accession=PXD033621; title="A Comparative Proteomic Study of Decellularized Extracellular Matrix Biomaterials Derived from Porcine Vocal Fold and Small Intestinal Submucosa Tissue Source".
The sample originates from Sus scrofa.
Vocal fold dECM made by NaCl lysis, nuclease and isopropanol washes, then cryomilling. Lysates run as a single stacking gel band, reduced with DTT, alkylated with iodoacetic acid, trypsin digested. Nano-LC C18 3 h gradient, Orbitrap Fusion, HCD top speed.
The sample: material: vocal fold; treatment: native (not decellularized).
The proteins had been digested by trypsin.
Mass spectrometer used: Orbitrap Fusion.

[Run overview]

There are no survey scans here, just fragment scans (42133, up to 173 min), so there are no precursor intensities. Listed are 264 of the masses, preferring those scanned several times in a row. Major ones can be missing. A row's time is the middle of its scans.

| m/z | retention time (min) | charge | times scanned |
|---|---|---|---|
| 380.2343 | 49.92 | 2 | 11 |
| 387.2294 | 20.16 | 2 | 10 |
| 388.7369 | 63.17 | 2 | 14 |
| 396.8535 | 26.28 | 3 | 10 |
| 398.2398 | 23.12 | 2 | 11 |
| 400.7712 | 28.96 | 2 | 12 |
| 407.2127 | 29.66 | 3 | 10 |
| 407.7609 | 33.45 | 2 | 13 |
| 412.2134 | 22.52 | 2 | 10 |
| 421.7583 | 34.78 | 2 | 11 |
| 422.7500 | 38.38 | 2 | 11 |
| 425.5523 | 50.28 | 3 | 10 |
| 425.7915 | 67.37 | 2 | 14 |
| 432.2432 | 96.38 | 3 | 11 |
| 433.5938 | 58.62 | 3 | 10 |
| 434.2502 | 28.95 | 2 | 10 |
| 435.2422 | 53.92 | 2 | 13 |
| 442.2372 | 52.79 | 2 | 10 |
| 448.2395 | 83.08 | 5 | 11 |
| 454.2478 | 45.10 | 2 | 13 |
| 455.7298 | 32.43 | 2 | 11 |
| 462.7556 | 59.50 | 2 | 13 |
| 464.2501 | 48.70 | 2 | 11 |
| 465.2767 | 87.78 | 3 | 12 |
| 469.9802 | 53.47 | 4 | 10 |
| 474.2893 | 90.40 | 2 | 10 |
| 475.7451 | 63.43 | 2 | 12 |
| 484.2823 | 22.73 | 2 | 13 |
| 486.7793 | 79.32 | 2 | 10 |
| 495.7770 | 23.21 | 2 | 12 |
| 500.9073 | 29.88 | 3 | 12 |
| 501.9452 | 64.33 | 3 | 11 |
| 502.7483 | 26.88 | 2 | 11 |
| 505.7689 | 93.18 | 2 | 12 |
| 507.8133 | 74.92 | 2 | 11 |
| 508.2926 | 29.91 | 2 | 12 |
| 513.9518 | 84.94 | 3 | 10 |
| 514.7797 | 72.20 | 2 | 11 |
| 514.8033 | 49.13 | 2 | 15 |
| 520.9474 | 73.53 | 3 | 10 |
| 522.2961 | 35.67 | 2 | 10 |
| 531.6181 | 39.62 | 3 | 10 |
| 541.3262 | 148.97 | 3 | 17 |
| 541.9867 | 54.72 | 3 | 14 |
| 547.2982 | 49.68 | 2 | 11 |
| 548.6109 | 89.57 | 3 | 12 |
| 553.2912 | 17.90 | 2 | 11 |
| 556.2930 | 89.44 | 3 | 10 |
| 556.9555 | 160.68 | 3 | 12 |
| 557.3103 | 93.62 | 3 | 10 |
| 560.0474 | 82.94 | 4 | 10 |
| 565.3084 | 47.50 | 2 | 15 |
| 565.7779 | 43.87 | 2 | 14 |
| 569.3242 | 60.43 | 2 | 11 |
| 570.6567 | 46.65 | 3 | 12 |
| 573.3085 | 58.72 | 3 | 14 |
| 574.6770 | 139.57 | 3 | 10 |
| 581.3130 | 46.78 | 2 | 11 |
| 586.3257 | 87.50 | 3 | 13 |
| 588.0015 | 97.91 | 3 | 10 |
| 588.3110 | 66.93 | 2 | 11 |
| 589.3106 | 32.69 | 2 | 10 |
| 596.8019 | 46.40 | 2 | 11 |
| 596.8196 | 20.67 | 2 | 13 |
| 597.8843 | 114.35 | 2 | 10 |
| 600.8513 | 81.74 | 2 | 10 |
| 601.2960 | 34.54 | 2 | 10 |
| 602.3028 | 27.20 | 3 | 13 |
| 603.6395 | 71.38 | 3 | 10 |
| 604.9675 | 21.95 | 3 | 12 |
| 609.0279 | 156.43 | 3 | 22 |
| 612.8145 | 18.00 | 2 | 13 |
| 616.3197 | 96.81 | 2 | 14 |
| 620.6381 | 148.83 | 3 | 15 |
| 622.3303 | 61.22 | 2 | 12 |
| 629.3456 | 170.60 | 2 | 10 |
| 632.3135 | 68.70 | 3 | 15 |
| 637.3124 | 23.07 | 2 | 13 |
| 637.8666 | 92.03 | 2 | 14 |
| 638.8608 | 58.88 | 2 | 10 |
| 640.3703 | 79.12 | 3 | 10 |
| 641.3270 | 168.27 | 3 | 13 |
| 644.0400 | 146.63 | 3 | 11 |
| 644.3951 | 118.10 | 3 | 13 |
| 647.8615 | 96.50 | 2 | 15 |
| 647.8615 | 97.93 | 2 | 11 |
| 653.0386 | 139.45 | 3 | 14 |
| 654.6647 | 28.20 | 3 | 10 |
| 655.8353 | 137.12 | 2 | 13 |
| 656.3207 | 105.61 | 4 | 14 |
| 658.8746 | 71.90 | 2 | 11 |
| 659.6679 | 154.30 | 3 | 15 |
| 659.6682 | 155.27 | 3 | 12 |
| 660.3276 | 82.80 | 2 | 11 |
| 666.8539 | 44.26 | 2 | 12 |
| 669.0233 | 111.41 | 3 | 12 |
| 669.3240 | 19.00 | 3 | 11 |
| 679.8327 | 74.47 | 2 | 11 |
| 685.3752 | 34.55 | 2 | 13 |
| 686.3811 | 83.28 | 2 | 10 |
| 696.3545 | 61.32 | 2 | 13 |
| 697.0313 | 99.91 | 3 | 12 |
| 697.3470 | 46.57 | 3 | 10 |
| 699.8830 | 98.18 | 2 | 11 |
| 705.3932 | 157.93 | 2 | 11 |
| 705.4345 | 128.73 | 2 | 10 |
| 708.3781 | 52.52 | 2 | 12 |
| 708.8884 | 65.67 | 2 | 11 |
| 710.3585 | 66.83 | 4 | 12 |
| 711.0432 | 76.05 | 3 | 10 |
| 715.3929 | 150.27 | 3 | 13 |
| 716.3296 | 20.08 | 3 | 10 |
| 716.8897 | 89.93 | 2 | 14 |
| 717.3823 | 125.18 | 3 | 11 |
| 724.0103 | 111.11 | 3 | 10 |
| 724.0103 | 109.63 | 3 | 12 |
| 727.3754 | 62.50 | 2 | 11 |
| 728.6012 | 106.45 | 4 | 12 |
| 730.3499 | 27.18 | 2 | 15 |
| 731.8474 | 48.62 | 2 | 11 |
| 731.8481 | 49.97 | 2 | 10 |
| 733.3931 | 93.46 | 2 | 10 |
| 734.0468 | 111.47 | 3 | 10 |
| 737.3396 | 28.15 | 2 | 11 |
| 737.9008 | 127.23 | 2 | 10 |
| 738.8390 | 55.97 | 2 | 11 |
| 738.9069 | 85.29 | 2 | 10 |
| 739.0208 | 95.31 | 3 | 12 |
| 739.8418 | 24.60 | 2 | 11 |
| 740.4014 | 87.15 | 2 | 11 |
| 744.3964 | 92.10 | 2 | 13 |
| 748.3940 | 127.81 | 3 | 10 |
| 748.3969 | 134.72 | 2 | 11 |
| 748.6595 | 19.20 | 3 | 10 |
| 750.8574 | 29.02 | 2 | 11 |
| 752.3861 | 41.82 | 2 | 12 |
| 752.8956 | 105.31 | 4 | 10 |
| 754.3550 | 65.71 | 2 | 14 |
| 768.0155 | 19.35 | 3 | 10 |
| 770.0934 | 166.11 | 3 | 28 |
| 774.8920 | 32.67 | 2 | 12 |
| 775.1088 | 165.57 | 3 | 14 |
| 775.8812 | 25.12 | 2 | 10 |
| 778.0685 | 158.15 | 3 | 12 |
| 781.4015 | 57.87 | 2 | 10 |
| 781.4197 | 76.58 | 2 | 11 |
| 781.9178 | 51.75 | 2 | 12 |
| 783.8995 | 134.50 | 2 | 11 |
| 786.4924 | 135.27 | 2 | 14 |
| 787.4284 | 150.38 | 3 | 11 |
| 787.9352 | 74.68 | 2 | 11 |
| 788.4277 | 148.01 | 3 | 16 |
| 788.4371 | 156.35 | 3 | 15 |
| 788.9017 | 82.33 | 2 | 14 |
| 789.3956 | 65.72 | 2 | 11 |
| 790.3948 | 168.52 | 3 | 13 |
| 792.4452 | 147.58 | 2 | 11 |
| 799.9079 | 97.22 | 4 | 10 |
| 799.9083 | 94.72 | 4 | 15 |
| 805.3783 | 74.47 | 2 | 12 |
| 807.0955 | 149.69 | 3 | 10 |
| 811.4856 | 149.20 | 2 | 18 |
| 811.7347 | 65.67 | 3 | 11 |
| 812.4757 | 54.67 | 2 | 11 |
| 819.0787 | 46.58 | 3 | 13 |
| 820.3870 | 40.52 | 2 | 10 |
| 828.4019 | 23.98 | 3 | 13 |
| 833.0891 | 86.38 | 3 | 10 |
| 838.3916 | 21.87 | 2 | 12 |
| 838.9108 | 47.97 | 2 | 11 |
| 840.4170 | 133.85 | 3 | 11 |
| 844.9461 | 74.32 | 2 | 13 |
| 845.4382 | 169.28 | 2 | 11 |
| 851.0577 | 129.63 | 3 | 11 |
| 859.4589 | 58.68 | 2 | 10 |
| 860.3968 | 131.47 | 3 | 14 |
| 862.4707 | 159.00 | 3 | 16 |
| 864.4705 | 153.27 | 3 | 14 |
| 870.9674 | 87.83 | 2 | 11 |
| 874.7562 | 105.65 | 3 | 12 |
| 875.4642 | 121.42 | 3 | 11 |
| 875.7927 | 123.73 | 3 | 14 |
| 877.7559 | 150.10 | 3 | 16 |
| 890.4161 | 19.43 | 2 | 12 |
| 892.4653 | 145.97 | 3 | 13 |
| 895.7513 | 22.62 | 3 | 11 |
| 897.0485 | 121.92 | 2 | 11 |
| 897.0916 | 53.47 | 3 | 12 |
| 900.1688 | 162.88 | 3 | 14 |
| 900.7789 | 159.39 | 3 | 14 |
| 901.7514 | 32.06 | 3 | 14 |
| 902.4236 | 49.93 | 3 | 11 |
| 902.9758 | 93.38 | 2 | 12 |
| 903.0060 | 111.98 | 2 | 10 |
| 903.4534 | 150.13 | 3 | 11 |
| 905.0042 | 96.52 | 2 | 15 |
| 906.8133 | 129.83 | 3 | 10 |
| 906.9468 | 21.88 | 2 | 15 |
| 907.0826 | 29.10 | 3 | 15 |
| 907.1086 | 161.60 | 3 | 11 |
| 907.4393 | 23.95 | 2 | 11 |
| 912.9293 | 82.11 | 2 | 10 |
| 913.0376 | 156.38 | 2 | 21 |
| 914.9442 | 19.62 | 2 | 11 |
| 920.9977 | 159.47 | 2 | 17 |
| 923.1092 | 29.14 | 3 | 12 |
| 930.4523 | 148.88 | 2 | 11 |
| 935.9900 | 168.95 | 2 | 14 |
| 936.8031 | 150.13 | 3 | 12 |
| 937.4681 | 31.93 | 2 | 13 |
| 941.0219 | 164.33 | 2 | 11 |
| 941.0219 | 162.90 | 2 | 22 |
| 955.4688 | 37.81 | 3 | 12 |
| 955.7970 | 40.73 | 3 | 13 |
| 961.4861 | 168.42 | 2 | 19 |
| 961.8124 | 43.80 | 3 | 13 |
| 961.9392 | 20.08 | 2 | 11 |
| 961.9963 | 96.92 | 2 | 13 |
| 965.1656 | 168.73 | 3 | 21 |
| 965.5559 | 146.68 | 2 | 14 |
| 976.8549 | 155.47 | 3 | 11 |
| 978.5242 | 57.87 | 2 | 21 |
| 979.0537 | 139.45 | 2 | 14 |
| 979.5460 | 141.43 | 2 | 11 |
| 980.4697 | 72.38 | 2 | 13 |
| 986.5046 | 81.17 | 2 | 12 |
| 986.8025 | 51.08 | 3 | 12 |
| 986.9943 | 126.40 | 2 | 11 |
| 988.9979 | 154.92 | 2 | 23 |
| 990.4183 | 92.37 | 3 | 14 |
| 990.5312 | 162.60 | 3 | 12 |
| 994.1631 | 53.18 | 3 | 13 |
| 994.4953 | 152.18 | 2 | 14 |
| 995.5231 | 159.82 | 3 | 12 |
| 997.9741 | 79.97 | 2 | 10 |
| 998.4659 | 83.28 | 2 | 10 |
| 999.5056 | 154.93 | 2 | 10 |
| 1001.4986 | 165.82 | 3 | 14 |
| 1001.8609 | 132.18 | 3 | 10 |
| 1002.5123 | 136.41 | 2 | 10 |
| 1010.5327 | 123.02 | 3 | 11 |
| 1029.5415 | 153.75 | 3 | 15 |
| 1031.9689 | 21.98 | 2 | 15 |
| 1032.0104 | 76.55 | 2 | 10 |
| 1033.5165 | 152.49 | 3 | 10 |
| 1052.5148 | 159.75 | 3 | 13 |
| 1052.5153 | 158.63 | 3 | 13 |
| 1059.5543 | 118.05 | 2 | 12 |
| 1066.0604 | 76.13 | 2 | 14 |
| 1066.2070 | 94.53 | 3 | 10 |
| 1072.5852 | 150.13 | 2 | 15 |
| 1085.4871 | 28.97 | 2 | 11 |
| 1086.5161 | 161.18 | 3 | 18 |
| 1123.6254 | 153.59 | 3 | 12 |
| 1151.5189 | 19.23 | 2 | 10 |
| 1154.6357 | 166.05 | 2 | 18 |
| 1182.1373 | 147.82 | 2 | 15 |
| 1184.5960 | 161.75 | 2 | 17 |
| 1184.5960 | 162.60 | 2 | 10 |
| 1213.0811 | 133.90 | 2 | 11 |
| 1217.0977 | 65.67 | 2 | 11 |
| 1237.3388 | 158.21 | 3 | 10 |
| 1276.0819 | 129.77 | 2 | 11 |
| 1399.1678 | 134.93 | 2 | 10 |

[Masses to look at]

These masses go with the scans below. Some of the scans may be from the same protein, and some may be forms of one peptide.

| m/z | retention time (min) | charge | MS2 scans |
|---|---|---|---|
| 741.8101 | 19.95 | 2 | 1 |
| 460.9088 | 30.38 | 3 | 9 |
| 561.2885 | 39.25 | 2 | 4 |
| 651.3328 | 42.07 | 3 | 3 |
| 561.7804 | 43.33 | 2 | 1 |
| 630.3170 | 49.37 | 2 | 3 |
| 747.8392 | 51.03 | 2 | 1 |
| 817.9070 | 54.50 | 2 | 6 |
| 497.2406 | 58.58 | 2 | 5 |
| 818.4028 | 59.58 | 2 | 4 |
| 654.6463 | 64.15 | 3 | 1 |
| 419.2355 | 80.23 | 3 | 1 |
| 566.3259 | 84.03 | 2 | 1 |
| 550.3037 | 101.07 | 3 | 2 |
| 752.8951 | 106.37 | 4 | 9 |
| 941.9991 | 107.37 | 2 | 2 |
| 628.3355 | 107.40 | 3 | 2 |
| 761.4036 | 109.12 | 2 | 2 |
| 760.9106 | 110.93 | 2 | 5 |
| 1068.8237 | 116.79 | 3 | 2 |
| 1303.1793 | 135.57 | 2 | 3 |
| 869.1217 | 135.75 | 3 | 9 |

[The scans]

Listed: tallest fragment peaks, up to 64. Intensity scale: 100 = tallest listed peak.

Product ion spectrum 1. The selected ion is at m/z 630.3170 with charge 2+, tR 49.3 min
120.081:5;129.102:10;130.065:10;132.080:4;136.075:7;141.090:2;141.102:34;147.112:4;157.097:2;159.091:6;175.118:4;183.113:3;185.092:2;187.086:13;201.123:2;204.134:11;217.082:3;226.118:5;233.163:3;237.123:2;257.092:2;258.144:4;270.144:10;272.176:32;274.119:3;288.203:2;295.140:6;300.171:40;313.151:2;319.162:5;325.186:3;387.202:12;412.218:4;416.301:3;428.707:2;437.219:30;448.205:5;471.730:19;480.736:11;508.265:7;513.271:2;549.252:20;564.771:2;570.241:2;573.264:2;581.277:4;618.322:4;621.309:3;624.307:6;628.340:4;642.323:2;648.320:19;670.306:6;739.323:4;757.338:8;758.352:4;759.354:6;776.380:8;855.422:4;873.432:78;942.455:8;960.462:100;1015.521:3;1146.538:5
Ions assigned: [(147.112, "y(1) +K"), (204.134, "y(2) +G"), (319.162, "y(3) +D"), (448.205, "y(4) +E"), (549.252, "y(5) +T"), (648.320, "y(6) +V"), (776.380, "y(7) +Q"), (873.432, "y(8) +P"), (437.219, "y(8)++"), (960.462, "y(9) +S"), (480.736, "y(9)++"), (1146.538, "y(10) +W"), (300.171, "b(2) +LW"), (387.202, "b(3) +S"), (129.102, "y(1)-H2O"), (759.354, "y(7)-NH3"), (855.422, "y(8)-H2O"), (428.707, "y(8)-NH3++"), (942.455, "y(9)-H2O"), (471.730, "y(9)-H2O++"), (564.771, "y(10)-H2O++"), (272.176, "a(2)"), (621.309, "precursor-H2O++"), (157.097, "int SP-CO"), (183.113, "int VT-H2O"), (185.092, "int SP"), (201.123, "int VT"), (226.118, "int PQ"), (274.119, "int WS"), (295.140, "int SPQ-H2O"), (313.151, "int SPQ"), (325.186, "int PQV"), (412.218, "int SPQV"), (670.306, "int PQVTED"), (159.091, "imm. W")]
Sequences that fit:
1. LWSPQVTEDGK - 99%
Protein: PDZ and LIM domain protein 3 (PDLIM3, Q6QGC0)

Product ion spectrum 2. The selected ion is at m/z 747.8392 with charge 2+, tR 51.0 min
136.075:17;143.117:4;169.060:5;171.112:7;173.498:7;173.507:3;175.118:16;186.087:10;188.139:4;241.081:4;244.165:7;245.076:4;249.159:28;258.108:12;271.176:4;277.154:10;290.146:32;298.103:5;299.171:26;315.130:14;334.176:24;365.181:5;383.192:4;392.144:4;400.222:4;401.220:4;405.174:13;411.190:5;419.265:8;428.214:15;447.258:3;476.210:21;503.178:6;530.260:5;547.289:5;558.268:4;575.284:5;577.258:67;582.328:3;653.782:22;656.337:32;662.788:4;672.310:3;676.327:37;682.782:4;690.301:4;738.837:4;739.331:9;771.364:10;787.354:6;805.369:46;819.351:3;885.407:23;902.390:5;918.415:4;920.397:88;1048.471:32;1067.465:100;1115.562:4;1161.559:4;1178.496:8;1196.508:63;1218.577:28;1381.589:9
Ions assigned: [(175.118, "y(1) +R"), (290.146, "y(2) +D"), (405.174, "y(3) +D"), (476.210, "y(4) +A"), (577.258, "y(5) +T"), (676.327, "y(6) +V"), (805.369, "y(7) +E"), (920.397, "y(8) +D"), (1067.465, "y(9) +F"), (1196.508, "y(10) +E"), (662.788, "y(11)++ +Q"), (1381.589, "y(12) +G"), (171.112, "b(2) +LG"), (299.171, "b(3) +Q"), (428.214, "b(4) +E"), (575.284, "b(5) +F"), (819.351, "b(7) +DE"), (918.415, "b(8) +V"), (787.354, "y(7)-H2O"), (902.390, "y(8)-H2O"), (1178.496, "y(10)-H2O"), (653.782, "y(11)-H2O++"), (682.782, "y(12)-NH3++"), (411.190, "b(4)-NH3"), (143.117, "a(2)"), (271.176, "a(3)"), (400.222, "a(4)"), (547.289, "a(5)"), (738.837, "precursor-H2O++"), (739.331, "precursor-NH3++"), (186.087, "int GQ"), (245.076, "int DE"), (258.108, "int QE"), (315.130, "int GQE"), (392.144, "int EFD")]
Sequences that fit:
1. LGQEFDEVTADDR - 99%
Protein: Fatty acid-binding protein, adipocyte (FABP4, O97788)
Probably co-isolated: YLGLYNDPNSNPK/2 at m/z 747.86, with y(2) 244.165, b(2) 277.154, b(3) 334.176, b(4) 447.258, y(6) 656.337, y(7) 771.364, y(8) 885.407, y(9) 1048.471, y(10) 1161.559, y(11) 1218.577

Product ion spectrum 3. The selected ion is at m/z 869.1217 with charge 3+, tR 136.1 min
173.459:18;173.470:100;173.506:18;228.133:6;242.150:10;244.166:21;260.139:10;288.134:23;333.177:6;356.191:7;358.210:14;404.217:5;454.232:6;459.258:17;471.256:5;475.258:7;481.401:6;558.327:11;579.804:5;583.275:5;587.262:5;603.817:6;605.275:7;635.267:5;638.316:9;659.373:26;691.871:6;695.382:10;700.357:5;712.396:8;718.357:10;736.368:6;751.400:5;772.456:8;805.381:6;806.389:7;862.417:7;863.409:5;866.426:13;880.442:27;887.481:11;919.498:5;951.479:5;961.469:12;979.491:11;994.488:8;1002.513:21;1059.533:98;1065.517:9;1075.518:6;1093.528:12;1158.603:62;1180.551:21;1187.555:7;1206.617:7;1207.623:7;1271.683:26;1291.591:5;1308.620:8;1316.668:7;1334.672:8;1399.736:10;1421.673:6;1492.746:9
Ions assigned: [(244.166, "y(2) +PK"), (358.210, "y(3) +N"), (459.258, "y(4) +T"), (558.327, "y(5) +V"), (659.373, "y(6) +T"), (772.456, "y(7) +L"), (887.481, "y(8) +D"), (1002.513, "y(9) +D"), (1059.533, "y(10) +G"), (1158.603, "y(11) +V"), (579.804, "y(11)++"), (1271.683, "y(12) +I"), (1399.736, "y(13) +Q"), (288.134, "b(2) +TW"), (736.368, "b(6)"), (979.491, "b(9) +SGV"), (1093.528, "b(10) +N"), (1206.617, "b(11) +I"), (1334.672, "b(12) +Q"), (605.275, "b(5)-H2O"), (718.357, "b(6)-H2O"), (805.381, "b(7)-H2O"), (862.417, "b(8)-H2O"), (961.469, "b(9)-H2O"), (1075.518, "b(10)-H2O"), (1316.668, "b(12)-H2O"), (260.139, "a(2)"), (228.133, "int NI"), (242.150, "int IQ"), (356.191, "int NIQ"), (1207.623, "b(11) iso1")]
Sequences that fit:
1. TWTSFLSGVNIQIVGDDLTVTNPK - 99%
Protein: a variant or close relative of Beta-enolase (ENO3, Q1KYT0)
Probably co-isolated: DDLSGFVDPGLALQDAQDLYAAGEK/3 at m/z 870.09, with y(3) 333.177, y(4) 404.217, b(6) 635.267, y(6) 638.316, y(7) 751.400, y(8) 866.426, y(9) 994.488, y(10) 1065.517, y(11) 1180.551, b(12) 1187.555

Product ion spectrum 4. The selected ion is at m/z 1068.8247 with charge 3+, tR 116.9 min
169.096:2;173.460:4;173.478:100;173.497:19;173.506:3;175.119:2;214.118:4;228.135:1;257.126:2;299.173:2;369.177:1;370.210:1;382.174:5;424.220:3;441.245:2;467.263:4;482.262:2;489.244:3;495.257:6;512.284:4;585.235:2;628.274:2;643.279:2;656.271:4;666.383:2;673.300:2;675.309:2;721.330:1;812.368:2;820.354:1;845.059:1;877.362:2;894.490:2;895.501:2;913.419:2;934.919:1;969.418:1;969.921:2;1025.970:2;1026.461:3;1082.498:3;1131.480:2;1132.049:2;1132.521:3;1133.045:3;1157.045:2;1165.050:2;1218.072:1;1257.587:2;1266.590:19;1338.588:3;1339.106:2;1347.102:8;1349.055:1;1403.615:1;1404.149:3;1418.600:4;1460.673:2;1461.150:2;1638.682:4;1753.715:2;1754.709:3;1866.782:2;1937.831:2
Ions assigned: [(175.119, "y(1) +R"), (489.244, "y(4) +AQD"), (675.309, "y(6) +AD"), (812.368, "y(7) +H"), (913.419, "y(8) +T"), (1131.480, "y(10) +SM"), (1418.600, "y(13) +GTE"), (1638.682, "y(15) +GY"), (1753.715, "y(16) +D"), (877.362, "y(16)++"), (1866.782, "y(17) +I"), (1937.831, "y(18) +A"), (969.418, "y(18)++"), (1025.970, "y(19)++ +L"), (1082.498, "y(20)++ +I"), (1132.049, "y(21)++ +V"), (1218.072, "y(23)++ +GD"), (1266.590, "y(24)++ +P"), (1347.102, "y(25)++ +C[Carboxymethyl]"), (1403.615, "y(26)++ +L"), (1460.673, "y(27)++ +N"), (214.118, "b(3) +AAA"), (512.284, "b(6) +ANL"), (673.300, "b(7) +C[Carboxymethyl]"), (1026.461, "y(9)-H2O"), (1257.587, "y(24)-H2O++"), (1338.588, "y(25)-NH3++"), (382.174, "b(5)-NH3"), (495.257, "b(6)-NH3"), (656.271, "b(7)-NH3"), (257.126, "int AAN"), (299.173, "int ANL"), (369.177, "int PGDV"), (370.210, "int AANL"), (482.262, "int PGDVI"), (969.921, "y(18)++ iso1"), (1754.709, "y(16) iso1")]
Sequences that fit:
1. AAAANLC[Carboxymethyl]PGDVILAIDGYGTESMTHADAQDR - 99%
Protein: PDZ and LIM domain protein 3 (PDLIM3, Q6QGC0)

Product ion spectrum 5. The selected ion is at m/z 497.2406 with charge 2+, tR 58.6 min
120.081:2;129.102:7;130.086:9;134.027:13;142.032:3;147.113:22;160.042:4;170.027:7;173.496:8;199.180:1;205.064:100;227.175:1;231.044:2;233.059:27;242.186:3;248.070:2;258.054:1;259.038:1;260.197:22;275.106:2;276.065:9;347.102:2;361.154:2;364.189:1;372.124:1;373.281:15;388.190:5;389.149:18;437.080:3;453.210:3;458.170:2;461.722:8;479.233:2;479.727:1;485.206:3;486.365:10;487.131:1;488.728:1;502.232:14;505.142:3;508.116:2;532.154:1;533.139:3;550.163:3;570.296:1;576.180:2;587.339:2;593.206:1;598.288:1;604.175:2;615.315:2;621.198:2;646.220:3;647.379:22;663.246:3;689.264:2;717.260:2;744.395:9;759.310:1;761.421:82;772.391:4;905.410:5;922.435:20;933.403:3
Ions assigned: [(147.113, "y(1) +K"), (260.197, "y(2) +L"), (373.281, "y(3) +L"), (486.365, "y(4) +L"), (647.379, "y(5) +C[Carboxymethyl]"), (761.421, "y(6) +N"), (922.435, "y(7) +C[Carboxymethyl]"), (461.722, "y(7)++"), (233.059, "b(2) +AC[Carboxymethyl]"), (347.102, "b(3) +N"), (508.116, "b(4) +C[Carboxymethyl]"), (621.198, "b(5) +L"), (129.102, "y(1)-H2O"), (130.086, "y(1)-NH3"), (242.186, "y(2)-H2O"), (744.395, "y(6)-NH3"), (905.410, "y(7)-NH3"), (453.210, "y(7)-NH3++"), (604.175, "b(5)-NH3"), (717.260, "b(6)-NH3"), (205.064, "a(2)"), (593.206, "a(5)"), (488.728, "precursor-NH3++"), (199.180, "int LL-CO"), (227.175, "int LL"), (248.070, "int C[Carboxymethyl]N-CO"), (275.106, "int C[Carboxymethyl]L"), (276.065, "int C[Carboxymethyl]N"), (388.190, "int C[Carboxymethyl]LL"), (389.149, "int NC[Carboxymethyl]L"), (437.080, "int C[Carboxymethyl]NC[Carboxymethyl]"), (502.232, "int NC[Carboxymethyl]LL"), (550.163, "int C[Carboxymethyl]NC[Carboxymethyl]L")]
Sequences that fit:
1. AC[Carboxymethyl]NC[Carboxymethyl]LLLK - 99%
Protein: Beta-enolase (ENO3, Q1KYT0)

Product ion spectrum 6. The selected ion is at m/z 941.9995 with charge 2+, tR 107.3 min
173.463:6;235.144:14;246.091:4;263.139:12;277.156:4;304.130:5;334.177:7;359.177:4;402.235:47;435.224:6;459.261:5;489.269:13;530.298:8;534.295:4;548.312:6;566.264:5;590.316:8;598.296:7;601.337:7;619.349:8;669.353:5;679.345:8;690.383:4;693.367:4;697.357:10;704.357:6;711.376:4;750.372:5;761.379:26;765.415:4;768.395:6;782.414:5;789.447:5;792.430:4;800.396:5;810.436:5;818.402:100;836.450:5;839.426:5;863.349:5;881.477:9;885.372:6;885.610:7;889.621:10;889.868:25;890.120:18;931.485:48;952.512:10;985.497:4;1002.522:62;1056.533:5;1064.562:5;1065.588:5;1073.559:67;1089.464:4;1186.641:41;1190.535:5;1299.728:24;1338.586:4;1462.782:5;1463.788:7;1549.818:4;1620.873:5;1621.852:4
Ions assigned: [(402.235, "y(4)"), (489.269, "y(5) +S"), (590.316, "y(6) +T"), (704.357, "y(7) +N"), (761.379, "y(8) +G"), (818.402, "y(9) +G"), (931.485, "y(10) +L"), (1002.522, "y(11) +A"), (1073.559, "y(12) +A"), (1186.641, "y(13) +L"), (1299.728, "y(14) +L"), (1462.782, "y(15) +Y"), (1549.818, "y(16) +S"), (1620.873, "y(17) +A"), (263.139, "b(2) +YV"), (334.177, "b(3) +A"), (697.357, "b(6) +SYL"), (810.436, "b(7) +L"), (881.477, "b(8) +A"), (952.512, "b(9) +A"), (800.396, "y(9)-H2O"), (985.497, "y(11)-NH3"), (1056.533, "y(12)-NH3"), (566.264, "b(5)-H2O"), (679.345, "b(6)-H2O"), (792.430, "b(7)-H2O"), (235.144, "a(2)"), (277.156, "int YL"), (435.224, "int ASYL"), (1463.788, "y(15) iso1")]
Sequences that fit:
1. YVASYLLAALGGNTSPSAK - 99%
Protein: Large ribosomal subunit protein P2 (A0A480VEA4)

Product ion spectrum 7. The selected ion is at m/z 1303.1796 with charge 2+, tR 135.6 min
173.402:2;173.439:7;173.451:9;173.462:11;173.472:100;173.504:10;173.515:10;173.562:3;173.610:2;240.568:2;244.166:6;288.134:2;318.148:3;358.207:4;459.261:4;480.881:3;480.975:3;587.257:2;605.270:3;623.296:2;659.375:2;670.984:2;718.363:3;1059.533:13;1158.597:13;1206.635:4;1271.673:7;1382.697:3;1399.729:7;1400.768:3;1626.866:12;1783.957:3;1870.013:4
The same neutral mass as scan 3, at another charge. The peaks in common include that scan's y(2), y(3), y(4), y(6), y(10), y(11), y(12) and y(13).
Ions assigned: [(244.166, "y(2) +PK"), (358.207, "y(3) +N"), (459.261, "y(4) +T"), (659.375, "y(6) +TV"), (1059.533, "y(10)"), (1158.597, "y(11) +V"), (1271.673, "y(12) +I"), (1399.729, "y(13) +Q"), (1626.866, "y(15) +NI"), (1870.013, "y(18) +SGV"), (288.134, "b(2) +TW"), (1206.635, "b(11)"), (1382.697, "y(13)-NH3"), (605.270, "b(5)-H2O"), (718.363, "b(6)-H2O")]
Sequences that fit:
1. TWTSFLSGVNIQIVGDDLTVTNPK - 90%
Protein: a variant or close relative of Beta-enolase (ENO3, Q1KYT0)

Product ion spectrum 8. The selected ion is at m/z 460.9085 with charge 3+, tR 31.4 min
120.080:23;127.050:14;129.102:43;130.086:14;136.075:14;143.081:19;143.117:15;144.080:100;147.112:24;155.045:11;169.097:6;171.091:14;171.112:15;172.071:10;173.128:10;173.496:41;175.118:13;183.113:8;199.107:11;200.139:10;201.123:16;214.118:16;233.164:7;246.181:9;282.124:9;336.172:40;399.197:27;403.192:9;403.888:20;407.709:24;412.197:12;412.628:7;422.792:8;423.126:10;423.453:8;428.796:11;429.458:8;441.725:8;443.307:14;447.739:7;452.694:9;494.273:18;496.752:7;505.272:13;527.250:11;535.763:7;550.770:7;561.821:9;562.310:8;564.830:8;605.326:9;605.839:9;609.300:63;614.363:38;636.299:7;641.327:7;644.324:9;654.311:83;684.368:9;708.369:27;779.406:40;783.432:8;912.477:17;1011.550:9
Ions assigned: [(147.112, "y(1) +K"), (684.368, "y(6)"), (783.432, "y(7) +V"), (912.477, "y(8) +E"), (1011.550, "y(9) +V"), (605.326, "y(11)++ +PT"), (403.888, "y(11)+++"), (172.071, "b(2) +GN"), (129.102, "y(1)-H2O"), (130.086, "y(1)-NH3"), (200.139, "y(2)-H2O"), (201.123, "y(2)-NH3"), (447.739, "y(8)-H2O++"), (155.045, "b(2)-NH3"), (609.300, "b(12)-NH3++")]
Sequences that fit:
1. GNPTVEVDLHTAK - 99%
Protein: Beta-enolase (ENO3, Q1KYT0)

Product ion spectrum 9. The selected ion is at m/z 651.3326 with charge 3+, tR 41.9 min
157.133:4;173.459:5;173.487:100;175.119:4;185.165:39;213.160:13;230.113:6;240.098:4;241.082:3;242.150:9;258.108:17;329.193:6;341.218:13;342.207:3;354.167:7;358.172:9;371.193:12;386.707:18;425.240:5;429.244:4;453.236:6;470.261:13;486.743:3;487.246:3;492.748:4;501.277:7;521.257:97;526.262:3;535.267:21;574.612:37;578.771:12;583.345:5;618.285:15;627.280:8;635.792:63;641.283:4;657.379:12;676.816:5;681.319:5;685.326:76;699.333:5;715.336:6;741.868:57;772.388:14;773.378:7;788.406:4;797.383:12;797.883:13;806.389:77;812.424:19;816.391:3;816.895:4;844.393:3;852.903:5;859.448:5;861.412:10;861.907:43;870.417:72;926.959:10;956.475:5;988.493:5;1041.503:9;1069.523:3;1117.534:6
Ions assigned: [(175.119, "y(1) +R"), (501.277, "y(5)"), (657.379, "y(6) +R"), (329.193, "y(6)++"), (386.707, "y(7)++ +D"), (492.748, "y(9)++ +PD"), (1041.503, "y(10) +G"), (521.257, "y(10)++"), (578.771, "y(11)++ +D"), (635.792, "y(12)++ +N"), (685.326, "y(13)++ +V"), (741.868, "y(14)++ +L"), (806.389, "y(15)++ +E"), (870.417, "y(16)++ +Q"), (926.959, "y(17)++ +L"), (213.160, "b(2) +VL"), (341.218, "b(3) +Q"), (470.261, "b(4) +E"), (583.345, "b(5) +L"), (627.280, "y(12)-NH3++"), (676.816, "y(13)-NH3++"), (797.383, "y(15)-H2O++"), (797.883, "y(15)-NH3++"), (861.412, "y(16)-H2O++"), (861.907, "y(16)-NH3++"), (453.236, "b(4)-NH3"), (185.165, "a(2)"), (230.113, "int AGT"), (240.098, "int QE-H2O"), (242.150, "int LQ"), (258.108, "int QE"), (371.193, "int LQE")]
Sequences that fit:
1. VLQELVNDGPDDRPAGTR - 99%
Protein: PDZ and LIM domain protein 3 (PDLIM3, Q6QGC0)

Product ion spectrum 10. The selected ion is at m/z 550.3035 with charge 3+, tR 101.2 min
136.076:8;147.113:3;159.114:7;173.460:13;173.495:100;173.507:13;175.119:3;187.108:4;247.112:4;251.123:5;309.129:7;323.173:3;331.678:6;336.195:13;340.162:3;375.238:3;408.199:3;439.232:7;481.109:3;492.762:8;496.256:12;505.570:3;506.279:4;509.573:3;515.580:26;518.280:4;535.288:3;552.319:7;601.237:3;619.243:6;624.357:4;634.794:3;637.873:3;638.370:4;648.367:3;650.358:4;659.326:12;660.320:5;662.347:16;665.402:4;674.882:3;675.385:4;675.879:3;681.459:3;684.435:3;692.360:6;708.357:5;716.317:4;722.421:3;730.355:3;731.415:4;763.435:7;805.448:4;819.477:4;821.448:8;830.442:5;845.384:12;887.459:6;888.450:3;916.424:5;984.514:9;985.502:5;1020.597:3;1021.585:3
Ions assigned: [(175.119, "y(1) +R"), (662.347, "y(5)"), (331.678, "y(5)++"), (830.442, "y(7) +PA"), (887.459, "y(8) +G"), (984.514, "y(9) +P"), (492.762, "y(9)++"), (340.162, "b(3) +PQN"), (439.232, "b(4) +V"), (552.319, "b(5) +I"), (665.402, "b(6) +L"), (819.477, "b(8) +PG"), (535.288, "b(5)-NH3"), (648.367, "b(6)-NH3")]
Sequences that fit:
1. PQNVILPGPAPWGFR - 99%
Protein: PDZ and LIM domain protein 3 (PDLIM3, Q6QGC0)

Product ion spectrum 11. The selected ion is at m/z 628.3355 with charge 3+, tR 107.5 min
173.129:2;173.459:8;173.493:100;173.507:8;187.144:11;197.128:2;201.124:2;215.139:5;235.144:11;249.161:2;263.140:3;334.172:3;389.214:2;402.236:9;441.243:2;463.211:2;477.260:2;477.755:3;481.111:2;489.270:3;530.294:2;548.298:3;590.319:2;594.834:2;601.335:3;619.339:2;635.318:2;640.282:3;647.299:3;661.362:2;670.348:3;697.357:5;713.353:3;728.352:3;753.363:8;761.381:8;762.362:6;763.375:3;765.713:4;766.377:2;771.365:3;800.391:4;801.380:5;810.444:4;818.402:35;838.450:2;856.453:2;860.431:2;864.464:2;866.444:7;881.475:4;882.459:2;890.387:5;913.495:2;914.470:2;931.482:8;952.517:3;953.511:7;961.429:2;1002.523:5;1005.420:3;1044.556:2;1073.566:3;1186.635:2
The same neutral mass as scan 6, in a different charge state and at about the same time. Shared peaks include scan 6's y(5), y(6), y(8), y(9), y(10), y(11), y(12) and y(13).
Ions assigned: [(402.236, "y(4)"), (489.270, "y(5) +S"), (590.319, "y(6) +T"), (761.381, "y(8) +GN"), (818.402, "y(9) +G"), (931.482, "y(10) +L"), (1002.523, "y(11) +A"), (1073.566, "y(12) +A"), (1186.635, "y(13) +L"), (263.140, "b(2) +YV"), (334.172, "b(3) +A"), (697.357, "b(6) +SYL"), (810.444, "b(7) +L"), (881.475, "b(8) +A"), (952.517, "b(9) +A"), (201.124, "y(2)-NH3"), (800.391, "y(9)-H2O"), (801.380, "y(9)-NH3"), (914.470, "y(10)-NH3"), (235.144, "a(2)")]
Sequences that fit:
1. YVASYLLAALGGNTSPSAK - 99%
Protein: Large ribosomal subunit protein P2 (A0A480VEA4)

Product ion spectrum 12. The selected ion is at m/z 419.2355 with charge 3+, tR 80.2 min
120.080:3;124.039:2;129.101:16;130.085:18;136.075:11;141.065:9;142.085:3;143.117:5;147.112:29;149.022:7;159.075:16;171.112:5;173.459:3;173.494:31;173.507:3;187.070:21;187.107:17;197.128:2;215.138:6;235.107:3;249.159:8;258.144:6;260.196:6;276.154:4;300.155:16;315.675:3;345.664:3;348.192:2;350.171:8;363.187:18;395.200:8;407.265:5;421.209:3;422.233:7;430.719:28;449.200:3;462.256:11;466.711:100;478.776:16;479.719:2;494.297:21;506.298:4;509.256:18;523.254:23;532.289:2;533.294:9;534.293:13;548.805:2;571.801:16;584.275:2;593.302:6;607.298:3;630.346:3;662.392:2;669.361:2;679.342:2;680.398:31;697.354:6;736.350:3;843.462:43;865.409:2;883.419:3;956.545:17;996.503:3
Ions assigned: [(147.112, "y(1) +K"), (260.196, "y(2) +I"), (407.265, "y(3) +F"), (494.297, "y(4) +S"), (680.398, "y(5) +K[Carboxymethyl]"), (843.462, "y(6) +Y"), (422.233, "y(6)++"), (956.545, "y(7) +L"), (478.776, "y(7)++"), (171.112, "b(2) +LG"), (300.155, "b(3) +E"), (996.503, "b(8)"), (129.101, "y(1)-H2O"), (130.085, "y(1)-NH3"), (662.392, "y(5)-H2O"), (534.293, "y(8)-H2O++"), (143.117, "a(2)"), (348.192, "int SFI"), (421.209, "int K[Carboxymethyl]SF"), (584.275, "int YK[Carboxymethyl]SF"), (120.080, "imm. F"), (136.075, "imm. Y")]
Sequences that fit:
1. LGELYK[Carboxymethyl]SFIK - 75%
Protein: Beta-enolase (ENO3, Q1KYT0), if the peptide is right

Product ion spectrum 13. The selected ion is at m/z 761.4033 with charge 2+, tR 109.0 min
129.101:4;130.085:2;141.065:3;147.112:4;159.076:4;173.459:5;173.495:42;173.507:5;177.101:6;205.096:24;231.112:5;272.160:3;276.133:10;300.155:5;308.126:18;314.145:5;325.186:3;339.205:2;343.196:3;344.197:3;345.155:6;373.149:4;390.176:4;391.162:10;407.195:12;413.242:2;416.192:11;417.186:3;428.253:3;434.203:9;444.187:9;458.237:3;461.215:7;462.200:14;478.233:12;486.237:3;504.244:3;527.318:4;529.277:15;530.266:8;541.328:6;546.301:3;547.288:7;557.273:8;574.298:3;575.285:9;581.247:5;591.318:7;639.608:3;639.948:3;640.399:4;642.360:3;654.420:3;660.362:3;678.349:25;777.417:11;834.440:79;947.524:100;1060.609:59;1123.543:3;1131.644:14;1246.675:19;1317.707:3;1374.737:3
Ions assigned: [(147.112, "y(1) +K"), (308.126, "y(2) +C[Carboxymethyl]"), (407.195, "y(3) +V"), (478.233, "y(4) +A"), (591.318, "y(5) +L"), (678.349, "y(6) +S"), (777.417, "y(7) +V"), (834.440, "y(8) +G"), (947.524, "y(9) +L"), (1060.609, "y(10) +I"), (1131.644, "y(11) +A"), (1246.675, "y(12) +N[Deamidated]"), (1317.707, "y(13) +A"), (1374.737, "y(14) +G"), (205.096, "b(2) +FG"), (276.133, "b(3) +A"), (391.162, "b(4) +N[Deamidated]"), (462.200, "b(5) +A"), (575.285, "b(6) +I"), (129.101, "y(1)-H2O"), (130.085, "y(1)-NH3"), (373.149, "b(4)-H2O"), (444.187, "b(5)-H2O"), (557.273, "b(6)-H2O"), (177.101, "a(2)"), (434.203, "a(5)"), (547.288, "a(6)"), (272.160, "int SLA"), (300.155, "int N[Deamidated]AI"), (413.242, "int N[Deamidated]AIL")]
Sequences that fit:
1. FGAN[Deamidated]AILGVSLAVC[Carboxymethyl]K - 99%
Protein: Beta-enolase (ENO3, Q1KYT0)

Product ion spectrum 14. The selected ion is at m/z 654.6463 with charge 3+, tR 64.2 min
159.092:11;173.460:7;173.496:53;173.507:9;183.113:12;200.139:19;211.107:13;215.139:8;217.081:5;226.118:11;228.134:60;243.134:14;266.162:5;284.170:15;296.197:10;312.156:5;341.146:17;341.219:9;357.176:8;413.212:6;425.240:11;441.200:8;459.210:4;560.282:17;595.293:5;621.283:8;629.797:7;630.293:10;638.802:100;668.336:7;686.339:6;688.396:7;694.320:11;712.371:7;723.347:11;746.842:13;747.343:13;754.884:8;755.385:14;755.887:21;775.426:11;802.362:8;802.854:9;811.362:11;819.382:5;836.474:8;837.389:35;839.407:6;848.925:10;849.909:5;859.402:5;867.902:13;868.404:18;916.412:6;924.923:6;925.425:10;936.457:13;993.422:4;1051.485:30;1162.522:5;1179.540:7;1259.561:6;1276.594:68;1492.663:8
Ions assigned: [(284.170, "y(2) +HK"), (413.212, "y(3) +E"), (560.282, "y(4) +F"), (723.347, "y(5) +Y"), (837.389, "y(6) +N"), (936.457, "y(7) +V"), (1051.485, "y(8) +D"), (1179.540, "y(9) +Q"), (1276.594, "y(10) +P"), (638.802, "y(10)++"), (1492.663, "y(12) +SE"), (746.842, "y(12)++"), (811.362, "y(13)++ +E"), (867.902, "y(14)++ +L"), (924.923, "y(15)++ +N"), (228.134, "b(2) +IN"), (341.219, "b(3) +L"), (686.339, "b(6) +ESE"), (266.162, "y(2)-H2O"), (819.382, "y(6)-H2O"), (1162.522, "y(9)-NH3"), (1259.561, "y(10)-NH3"), (629.797, "y(10)-H2O++"), (630.293, "y(10)-NH3++"), (694.320, "y(11)-H2O++"), (802.362, "y(13)-H2O++"), (802.854, "y(13)-NH3++"), (916.412, "y(15)-NH3++"), (211.107, "b(2)-NH3"), (200.139, "a(2)"), (215.139, "int LE-CO"), (217.081, "int ES"), (226.118, "int PQ"), (243.134, "int LE"), (341.146, "int PQD"), (357.176, "int NLE"), (459.210, "int LESE"), (747.343, "y(12)++ iso1"), (868.404, "y(14)++ iso1"), (925.425, "y(15)++ iso1")]
Sequences that fit:
1. INLESEPQDVNYFEHK - 99%
Protein: PDZ and LIM domain protein 3 (PDLIM3, Q6QGC0)

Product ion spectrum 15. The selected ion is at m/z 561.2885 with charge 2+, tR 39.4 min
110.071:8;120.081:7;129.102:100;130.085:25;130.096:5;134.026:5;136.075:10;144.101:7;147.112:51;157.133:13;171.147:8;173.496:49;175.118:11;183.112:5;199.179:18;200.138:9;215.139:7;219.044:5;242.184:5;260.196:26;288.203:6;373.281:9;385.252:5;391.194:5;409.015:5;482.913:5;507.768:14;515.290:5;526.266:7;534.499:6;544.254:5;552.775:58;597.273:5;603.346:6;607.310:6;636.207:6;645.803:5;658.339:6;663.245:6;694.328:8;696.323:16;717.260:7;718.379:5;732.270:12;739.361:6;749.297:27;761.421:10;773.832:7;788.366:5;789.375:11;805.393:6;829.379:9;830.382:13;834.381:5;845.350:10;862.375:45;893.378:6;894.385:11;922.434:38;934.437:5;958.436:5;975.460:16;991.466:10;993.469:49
Relative to scan 5, this peptide measures about 128.10 Da heavier. Recurring here: scan 5's y(1), y(2), y(3), y(6) and y(7). Shifted by that mass: scan 5's b(4) to 636.207 (b(5) here), b(5) to 749.297 (b(6) here).
Ions assigned: [(147.112, "y(1) +K"), (260.196, "y(2) +L"), (373.281, "y(3) +L"), (761.421, "y(6) +NC[Carboxymethyl]L"), (922.434, "y(7) +C[Carboxymethyl]"), (993.469, "y(8) +A"), (200.138, "b(2) +KA"), (636.207, "b(5) +C[Carboxymethyl]NC[Carboxymethyl]"), (749.297, "b(6) +L"), (862.375, "b(7) +L"), (975.460, "b(8) +L"), (129.102, "y(1)-H2O"), (130.085, "y(1)-NH3"), (242.184, "y(2)-H2O"), (183.112, "b(2)-NH3"), (732.270, "b(6)-NH3"), (845.350, "b(7)-NH3"), (958.436, "b(8)-NH3"), (834.381, "a(7)"), (552.775, "precursor-NH3++")]
Sequences that fit:
1. KAC[Carboxymethyl]NC[Carboxymethyl]LLLK - 99%
Protein: Beta-enolase (ENO3, Q1KYT0)

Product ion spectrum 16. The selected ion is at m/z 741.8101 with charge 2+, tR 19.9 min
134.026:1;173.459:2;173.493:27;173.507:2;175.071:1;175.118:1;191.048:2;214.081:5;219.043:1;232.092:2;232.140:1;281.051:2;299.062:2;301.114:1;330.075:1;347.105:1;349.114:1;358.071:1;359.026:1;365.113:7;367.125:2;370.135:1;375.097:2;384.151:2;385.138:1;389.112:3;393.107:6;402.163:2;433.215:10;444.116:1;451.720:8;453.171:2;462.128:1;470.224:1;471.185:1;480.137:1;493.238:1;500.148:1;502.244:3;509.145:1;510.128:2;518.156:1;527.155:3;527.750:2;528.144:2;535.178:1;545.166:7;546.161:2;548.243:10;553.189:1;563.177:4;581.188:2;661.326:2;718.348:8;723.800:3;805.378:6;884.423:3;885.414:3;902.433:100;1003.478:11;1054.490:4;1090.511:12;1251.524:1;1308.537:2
Ions assigned: [(175.118, "y(1) +R"), (232.140, "y(2) +G"), (433.215, "y(5) +GGS"), (548.243, "y(6) +D"), (661.326, "y(7) +I"), (718.348, "y(8) +G"), (805.378, "y(9) +S"), (902.433, "y(10) +P"), (451.720, "y(10)++"), (1003.478, "y(11) +T"), (502.244, "y(11)++"), (1090.511, "y(12) +S"), (1251.524, "y(13) +C[Carboxymethyl]"), (1308.537, "y(14) +G"), (175.071, "b(2) +SS"), (232.092, "b(3) +G"), (393.107, "b(4) +C[Carboxymethyl]"), (480.137, "b(5) +S"), (581.188, "b(6) +T"), (884.423, "y(10)-H2O"), (885.414, "y(10)-NH3"), (493.238, "y(11)-H2O++"), (214.081, "b(3)-H2O"), (375.097, "b(4)-H2O"), (462.128, "b(5)-H2O"), (563.177, "b(6)-H2O"), (365.113, "a(4)"), (553.189, "a(6)"), (191.048, "int GC[Carboxymethyl]-CO"), (219.043, "int GC[Carboxymethyl]"), (470.224, "int PSGID")]
Sequences that fit:
1. SSGC[Carboxymethyl]STPSGIDGGSGR - 99%
Protein: PDZ and LIM domain protein 3 (PDLIM3, Q6QGC0)

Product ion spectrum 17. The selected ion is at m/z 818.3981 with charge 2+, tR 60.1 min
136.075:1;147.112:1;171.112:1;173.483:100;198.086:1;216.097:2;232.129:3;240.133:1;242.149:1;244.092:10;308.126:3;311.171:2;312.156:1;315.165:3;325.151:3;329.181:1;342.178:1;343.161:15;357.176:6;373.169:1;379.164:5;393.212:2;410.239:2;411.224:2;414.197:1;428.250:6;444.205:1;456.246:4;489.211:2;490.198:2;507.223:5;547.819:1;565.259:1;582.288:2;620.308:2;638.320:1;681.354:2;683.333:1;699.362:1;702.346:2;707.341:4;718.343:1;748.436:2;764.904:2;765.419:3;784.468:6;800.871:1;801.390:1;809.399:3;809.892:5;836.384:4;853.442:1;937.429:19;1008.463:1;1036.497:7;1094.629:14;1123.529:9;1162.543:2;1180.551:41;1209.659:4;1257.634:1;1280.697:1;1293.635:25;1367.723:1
Ions assigned: [(147.112, "y(1) +K"), (308.126, "y(2) +C[Carboxymethyl]"), (379.164, "y(3) +A"), (507.223, "y(4) +Q"), (620.308, "y(5) +I"), (707.341, "y(6) +S"), (836.384, "y(7) +E"), (937.429, "y(8) +T"), (1036.497, "y(9) +V"), (1123.529, "y(10) +S"), (1180.551, "y(11) +G"), (1293.635, "y(12) +I"), (343.161, "b(3) +VN[Deamidated]Q"), (456.246, "b(4) +I"), (699.362, "b(7) +GSV"), (1257.634, "b(12)"), (489.211, "y(4)-H2O"), (490.198, "y(4)-NH3"), (1162.543, "y(11)-H2O"), (638.320, "y(12)-H2O++"), (702.346, "y(13)-H2O++"), (325.151, "b(3)-H2O"), (582.288, "b(6)-H2O"), (681.354, "b(7)-H2O"), (315.165, "a(3)"), (428.250, "a(4)"), (809.399, "precursor-H2O++"), (809.892, "precursor-NH3++"), (171.112, "int IG"), (216.097, "int N[Deamidated]Q-CO"), (242.149, "int QI"), (244.092, "int N[Deamidated]Q"), (311.171, "int SIQ-H2O"), (329.181, "int SIQ"), (357.176, "int N[Deamidated]QI"), (414.197, "int N[Deamidated]QIG")]
Sequences that fit:
1. VN[Deamidated]QIGSVTESIQAC[Carboxymethyl]K - 65%
2. VN[Deamidated]QIGSVTESLQAC[Carboxymethyl]K - 30%
The sequence fits with Ile and with Leu.
Protein: Beta-enolase (ENO3, Q1KYT0)

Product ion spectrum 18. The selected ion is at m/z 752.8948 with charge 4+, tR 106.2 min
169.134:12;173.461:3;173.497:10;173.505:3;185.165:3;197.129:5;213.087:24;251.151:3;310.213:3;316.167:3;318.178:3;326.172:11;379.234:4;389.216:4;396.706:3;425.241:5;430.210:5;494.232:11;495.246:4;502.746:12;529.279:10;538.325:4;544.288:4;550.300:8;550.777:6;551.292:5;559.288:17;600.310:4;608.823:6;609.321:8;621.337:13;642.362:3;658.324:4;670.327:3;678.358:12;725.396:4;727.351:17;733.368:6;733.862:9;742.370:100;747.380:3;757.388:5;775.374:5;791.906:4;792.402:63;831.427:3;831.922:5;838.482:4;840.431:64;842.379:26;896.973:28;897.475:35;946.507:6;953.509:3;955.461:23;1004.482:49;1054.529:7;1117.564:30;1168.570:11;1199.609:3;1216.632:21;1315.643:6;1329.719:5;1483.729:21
Ions assigned: [(318.178, "y(3) +GNK"), (389.216, "y(4) +A"), (670.327, "y(7) +GSH"), (727.351, "y(8) +G"), (842.379, "y(9) +N[Deamidated]"), (955.461, "y(10) +I"), (1054.529, "y(11) +V"), (1168.570, "y(12) +N"), (1315.643, "y(13) +F"), (658.324, "y(13)++"), (1483.729, "y(15) +PA"), (742.370, "y(15)++"), (495.246, "y(15)+++"), (791.906, "y(16)++ +V"), (840.431, "y(17)++ +P"), (896.973, "y(18)++ +L"), (946.507, "y(19)++ +V"), (251.151, "b(2) +HI"), (550.300, "b(5) +ADL"), (621.337, "b(6) +A"), (678.358, "b(7) +G"), (792.402, "b(8) +N"), (396.706, "b(8)++"), (1004.482, "b(10) +PD"), (502.746, "b(10)++"), (1117.564, "b(11) +L"), (559.288, "b(11)++"), (1216.632, "b(12) +V"), (608.823, "b(12)++"), (1329.719, "b(13) +L"), (733.368, "y(15)-H2O++"), (733.862, "y(15)-NH3++"), (831.427, "y(17)-H2O++"), (831.922, "y(17)-NH3++"), (775.374, "b(8)-NH3"), (494.232, "b(10)-NH3++"), (550.777, "b(11)-NH3++"), (1199.609, "b(12)-NH3"), (600.310, "b(12)-NH3++"), (169.134, "int PV-CO"), (197.129, "int PV"), (213.087, "int PD"), (310.213, "int VLP"), (316.167, "int PAF"), (326.172, "int PDL"), (425.241, "int PDLV"), (430.210, "int PAFN"), (529.279, "int PAFNV"), (538.325, "int PDLVL"), (642.362, "int PAFNVI"), (609.321, "b(12)++ iso1"), (897.475, "y(18)++ iso1")]
Sequences that fit:
1. HIADLAGNPDLVLPVPAFNVIN[Deamidated]GGSHAGNK - 99%
Protein: Beta-enolase (ENO3, Q1KYT0)

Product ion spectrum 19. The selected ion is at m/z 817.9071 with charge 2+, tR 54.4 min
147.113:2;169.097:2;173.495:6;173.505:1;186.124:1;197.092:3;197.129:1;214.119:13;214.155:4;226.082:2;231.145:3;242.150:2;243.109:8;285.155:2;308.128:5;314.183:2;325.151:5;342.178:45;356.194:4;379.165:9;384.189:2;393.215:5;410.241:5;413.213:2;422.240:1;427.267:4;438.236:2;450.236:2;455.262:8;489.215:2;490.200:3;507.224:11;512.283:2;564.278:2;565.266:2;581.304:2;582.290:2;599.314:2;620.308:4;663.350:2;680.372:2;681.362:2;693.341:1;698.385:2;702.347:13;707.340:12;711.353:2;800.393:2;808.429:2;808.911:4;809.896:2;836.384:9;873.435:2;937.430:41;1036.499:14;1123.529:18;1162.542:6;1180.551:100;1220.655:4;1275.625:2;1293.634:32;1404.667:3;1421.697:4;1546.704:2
Ions assigned: [(147.113, "y(1) +K"), (308.128, "y(2) +C[Carboxymethyl]"), (379.165, "y(3) +A"), (507.224, "y(4) +Q"), (620.308, "y(5) +I"), (707.340, "y(6) +S"), (836.384, "y(7) +E"), (937.430, "y(8) +T"), (1036.499, "y(9) +V"), (1123.529, "y(10) +S"), (1180.551, "y(11) +G"), (1293.634, "y(12) +I"), (1421.697, "y(13) +Q"), (711.353, "y(13)++"), (214.119, "b(2) +VN"), (342.178, "b(3) +Q"), (455.262, "b(4) +I"), (512.283, "b(5) +G"), (599.314, "b(6) +S"), (698.385, "b(7) +V"), (489.215, "y(4)-H2O"), (490.200, "y(4)-NH3"), (1162.542, "y(11)-H2O"), (1275.625, "y(12)-H2O"), (1404.667, "y(13)-NH3"), (702.347, "y(13)-H2O++"), (197.092, "b(2)-NH3"), (325.151, "b(3)-NH3"), (438.236, "b(4)-NH3"), (581.304, "b(6)-H2O"), (582.290, "b(6)-NH3"), (680.372, "b(7)-H2O"), (681.362, "b(7)-NH3"), (186.124, "a(2)"), (314.183, "a(3)"), (427.267, "a(4)"), (214.155, "int QI-CO"), (242.150, "int QI"), (243.109, "int NQ"), (356.194, "int NQI"), (413.213, "int NQIG")]
Sequences that fit:
1. VNQIGSVTESIQAC[Carboxymethyl]K - 50%
2. VNQIGSVTESLQAC[Carboxymethyl]K - 50%
The sequence fits with Ile and with Leu.
Protein: Beta-enolase (ENO3, Q1KYT0)

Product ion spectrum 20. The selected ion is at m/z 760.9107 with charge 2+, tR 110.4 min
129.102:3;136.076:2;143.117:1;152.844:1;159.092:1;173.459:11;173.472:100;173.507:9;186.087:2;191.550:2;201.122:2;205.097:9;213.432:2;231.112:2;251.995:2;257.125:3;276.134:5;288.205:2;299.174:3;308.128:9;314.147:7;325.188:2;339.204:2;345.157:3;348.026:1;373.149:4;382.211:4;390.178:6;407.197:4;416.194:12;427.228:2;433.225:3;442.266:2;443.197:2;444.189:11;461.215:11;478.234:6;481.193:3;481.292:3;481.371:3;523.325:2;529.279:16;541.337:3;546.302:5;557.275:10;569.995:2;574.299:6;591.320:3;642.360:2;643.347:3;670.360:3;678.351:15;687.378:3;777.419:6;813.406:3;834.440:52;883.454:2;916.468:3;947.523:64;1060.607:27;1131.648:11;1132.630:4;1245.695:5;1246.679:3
Relative to scan 13, this peptide measures about 0.99 Da lighter. Shared peaks include scan 13's y(4), y(5), y(6), y(7), y(8), y(9), y(10) and y(11). Moved by the same mass: that scan's b(4) to 390.178, b(5) to 461.215, b(6) to 574.299, y(12) to 1245.695.
Ions assigned: [(308.128, "y(2) +C[Carboxymethyl]K"), (407.197, "y(3) +V"), (478.234, "y(4) +A"), (591.320, "y(5) +L"), (678.351, "y(6) +S"), (777.419, "y(7) +V"), (834.440, "y(8) +G"), (947.523, "y(9) +L"), (1060.607, "y(10) +I"), (1131.648, "y(11) +A"), (1245.695, "y(12) +N"), (205.097, "b(2) +FG"), (276.134, "b(3) +A"), (390.178, "b(4) +N"), (461.215, "b(5) +A"), (574.299, "b(6) +I"), (687.378, "b(7) +L"), (129.102, "y(1)-H2O"), (373.149, "b(4)-NH3"), (444.189, "b(5)-NH3"), (557.275, "b(6)-NH3"), (670.360, "b(7)-NH3"), (546.302, "a(6)"), (186.087, "int AN"), (201.122, "int SL"), (257.125, "int ANA"), (299.174, "int NAI"), (314.147, "int GANA")]
Sequences that fit:
1. FGANAILGVSLAVC[Carboxymethyl]K - 99%
Protein: Beta-enolase (ENO3, Q1KYT0)

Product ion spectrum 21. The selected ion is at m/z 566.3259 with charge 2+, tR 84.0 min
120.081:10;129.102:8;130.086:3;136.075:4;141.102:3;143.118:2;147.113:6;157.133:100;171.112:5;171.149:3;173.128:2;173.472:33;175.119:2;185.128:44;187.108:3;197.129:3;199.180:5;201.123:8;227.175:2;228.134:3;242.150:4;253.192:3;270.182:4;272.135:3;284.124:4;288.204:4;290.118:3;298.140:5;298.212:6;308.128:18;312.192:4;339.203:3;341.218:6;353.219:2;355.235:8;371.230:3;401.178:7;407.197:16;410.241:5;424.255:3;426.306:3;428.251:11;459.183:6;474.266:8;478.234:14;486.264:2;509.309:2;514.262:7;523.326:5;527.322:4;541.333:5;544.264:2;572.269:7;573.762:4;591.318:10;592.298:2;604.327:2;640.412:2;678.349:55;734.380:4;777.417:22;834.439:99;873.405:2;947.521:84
Against scan 20, this peptide measures about 389.17 Da lighter. The peaks in common include scan 20's y(2), y(3), y(4), y(5), y(6), y(7), y(8) and y(9). Shifted by that mass: that scan's b(6) to 185.128 (b(2) here), b(7) to 298.212 (b(3) here).
Ions assigned: [(147.113, "y(1) +K"), (308.128, "y(2) +C[Carboxymethyl]"), (407.197, "y(3) +V"), (478.234, "y(4) +A"), (591.318, "y(5) +L"), (678.349, "y(6) +S"), (777.417, "y(7) +V"), (834.439, "y(8) +G"), (947.521, "y(9) +L"), (474.266, "y(9)++"), (185.128, "b(2) +AI"), (298.212, "b(3) +L"), (355.235, "b(4) +G"), (541.333, "b(6) +VS"), (129.102, "y(1)-H2O"), (130.086, "y(1)-NH3"), (290.118, "y(2)-H2O"), (523.326, "b(6)-H2O"), (157.133, "a(2)"), (143.118, "int LG-CO"), (171.112, "int LG"), (173.128, "int SL-CO"), (187.108, "int VS"), (199.180, "int IL-CO"), (201.123, "int SL"), (227.175, "int IL"), (270.182, "int LGV"), (371.230, "int VSLA")]
Sequences that fit:
1. AILGVSLAVC[Carboxymethyl]K - 99%
Protein: Beta-enolase (ENO3, Q1KYT0)

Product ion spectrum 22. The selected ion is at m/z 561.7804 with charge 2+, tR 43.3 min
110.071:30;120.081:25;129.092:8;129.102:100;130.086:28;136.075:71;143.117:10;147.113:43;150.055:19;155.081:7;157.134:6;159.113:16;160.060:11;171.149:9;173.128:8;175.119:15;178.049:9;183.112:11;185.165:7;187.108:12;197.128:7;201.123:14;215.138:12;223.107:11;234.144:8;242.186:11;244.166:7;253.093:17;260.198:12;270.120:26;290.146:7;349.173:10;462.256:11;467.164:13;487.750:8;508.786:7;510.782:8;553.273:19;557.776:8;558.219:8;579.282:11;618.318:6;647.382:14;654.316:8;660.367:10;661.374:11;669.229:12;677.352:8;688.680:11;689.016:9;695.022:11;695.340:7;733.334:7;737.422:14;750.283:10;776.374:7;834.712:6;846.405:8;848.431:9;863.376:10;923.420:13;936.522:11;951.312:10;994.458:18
Relative to scan 15, the neutral mass is about 0.98 Da heavier. Shared peaks include scan 15's y(1) and y(2). Shifted by that mass: that scan's b(6) to 750.283, b(7) to 863.376, y(7) to 923.420, y(8) to 994.458.
Ions assigned: [(147.113, "y(1) +K"), (260.198, "y(2) +L"), (647.382, "y(5) +C[Carboxymethyl]LL"), (923.420, "y(7) +C[Carboxymethyl]N[Deamidated]"), (994.458, "y(8) +A"), (750.283, "b(6)"), (863.376, "b(7) +L"), (129.102, "y(1)-H2O"), (130.086, "y(1)-NH3"), (242.186, "y(2)-H2O"), (183.112, "b(2)-NH3"), (553.273, "precursor-NH3++")]
Sequences that fit:
1. KAC[Carboxymethyl]N[Deamidated]C[Carboxymethyl]LLLK - 99%
Protein: Beta-enolase (ENO3, Q1KYT0)

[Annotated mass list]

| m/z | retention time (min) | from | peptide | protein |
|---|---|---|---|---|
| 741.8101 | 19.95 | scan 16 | SSGC[Carboxymethyl]STPSGIDGGSGR | PDLIM3 |
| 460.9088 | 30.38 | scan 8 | GNPTVEVDLHTAK | ENO3 |
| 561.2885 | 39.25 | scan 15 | KAC[Carboxymethyl]NC[Carboxymethyl]LLLK | ENO3 |
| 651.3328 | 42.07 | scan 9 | VLQELVNDGPDDRPAGTR | PDLIM3 |
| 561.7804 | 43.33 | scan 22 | KAC[Carboxymethyl]N[Deamidated]C[Carboxymethyl]LLLK | ENO3 |
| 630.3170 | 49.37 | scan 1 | LWSPQVTEDGK | PDLIM3 |
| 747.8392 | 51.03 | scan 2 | LGQEFDEVTADDR | FABP4 |
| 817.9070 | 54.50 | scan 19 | VNQIGSVTESIQAC[Carboxymethyl]K (I or L uncertain) | ENO3 |
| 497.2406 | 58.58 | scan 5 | AC[Carboxymethyl]NC[Carboxymethyl]LLLK | ENO3 |
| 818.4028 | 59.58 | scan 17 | VN[Deamidated]QIGSVTESIQAC[Carboxymethyl]K (I or L uncertain) | ENO3 |
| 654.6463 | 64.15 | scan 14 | INLESEPQDVNYFEHK | PDLIM3 |
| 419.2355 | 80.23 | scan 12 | LGELYK[Carboxymethyl]SFIK (uncertain) | ENO3, if the peptide is right |
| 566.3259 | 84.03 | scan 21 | AILGVSLAVC[Carboxymethyl]K | ENO3 |
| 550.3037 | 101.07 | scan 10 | PQNVILPGPAPWGFR | PDLIM3 |
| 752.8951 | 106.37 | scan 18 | HIADLAGNPDLVLPVPAFNVIN[Deamidated]GGSHAGNK | ENO3 |
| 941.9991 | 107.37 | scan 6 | YVASYLLAALGGNTSPSAK | Large ribosomal subunit protein P2 (A0A480VEA4) |
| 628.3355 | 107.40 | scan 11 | YVASYLLAALGGNTSPSAK | Large ribosomal subunit protein P2 (A0A480VEA4) |
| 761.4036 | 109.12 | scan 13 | FGAN[Deamidated]AILGVSLAVC[Carboxymethyl]K | ENO3 |
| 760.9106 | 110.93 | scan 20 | FGANAILGVSLAVC[Carboxymethyl]K | ENO3 |
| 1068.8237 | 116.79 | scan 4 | AAAANLC[Carboxymethyl]PGDVILAIDGYGTESMTHADAQDR | PDLIM3 |
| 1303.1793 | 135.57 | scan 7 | TWTSFLSGVNIQIVGDDLTVTNPK | a variant or close relative of ENO3 |
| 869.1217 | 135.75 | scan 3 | TWTSFLSGVNIQIVGDDLTVTNPK | a variant or close relative of ENO3 |

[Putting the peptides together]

- Scans 1, 4, 9, 10, 14 and 16: 6 peptides of PDZ and LIM domain protein 3 (PDLIM3, Q6QGC0). These scans cover residues 2-16, 38-68, 87-97, 103-118, 132-147 and 256-273 of its 365 residues.
- Scans 3, 5, 7, 8, 13, 15, 17, 18, 19, 20, 21 and 22: 8 peptides of Beta-enolase (ENO3, Q1KYT0) or of its close relatives. Scan 12 may belong here too.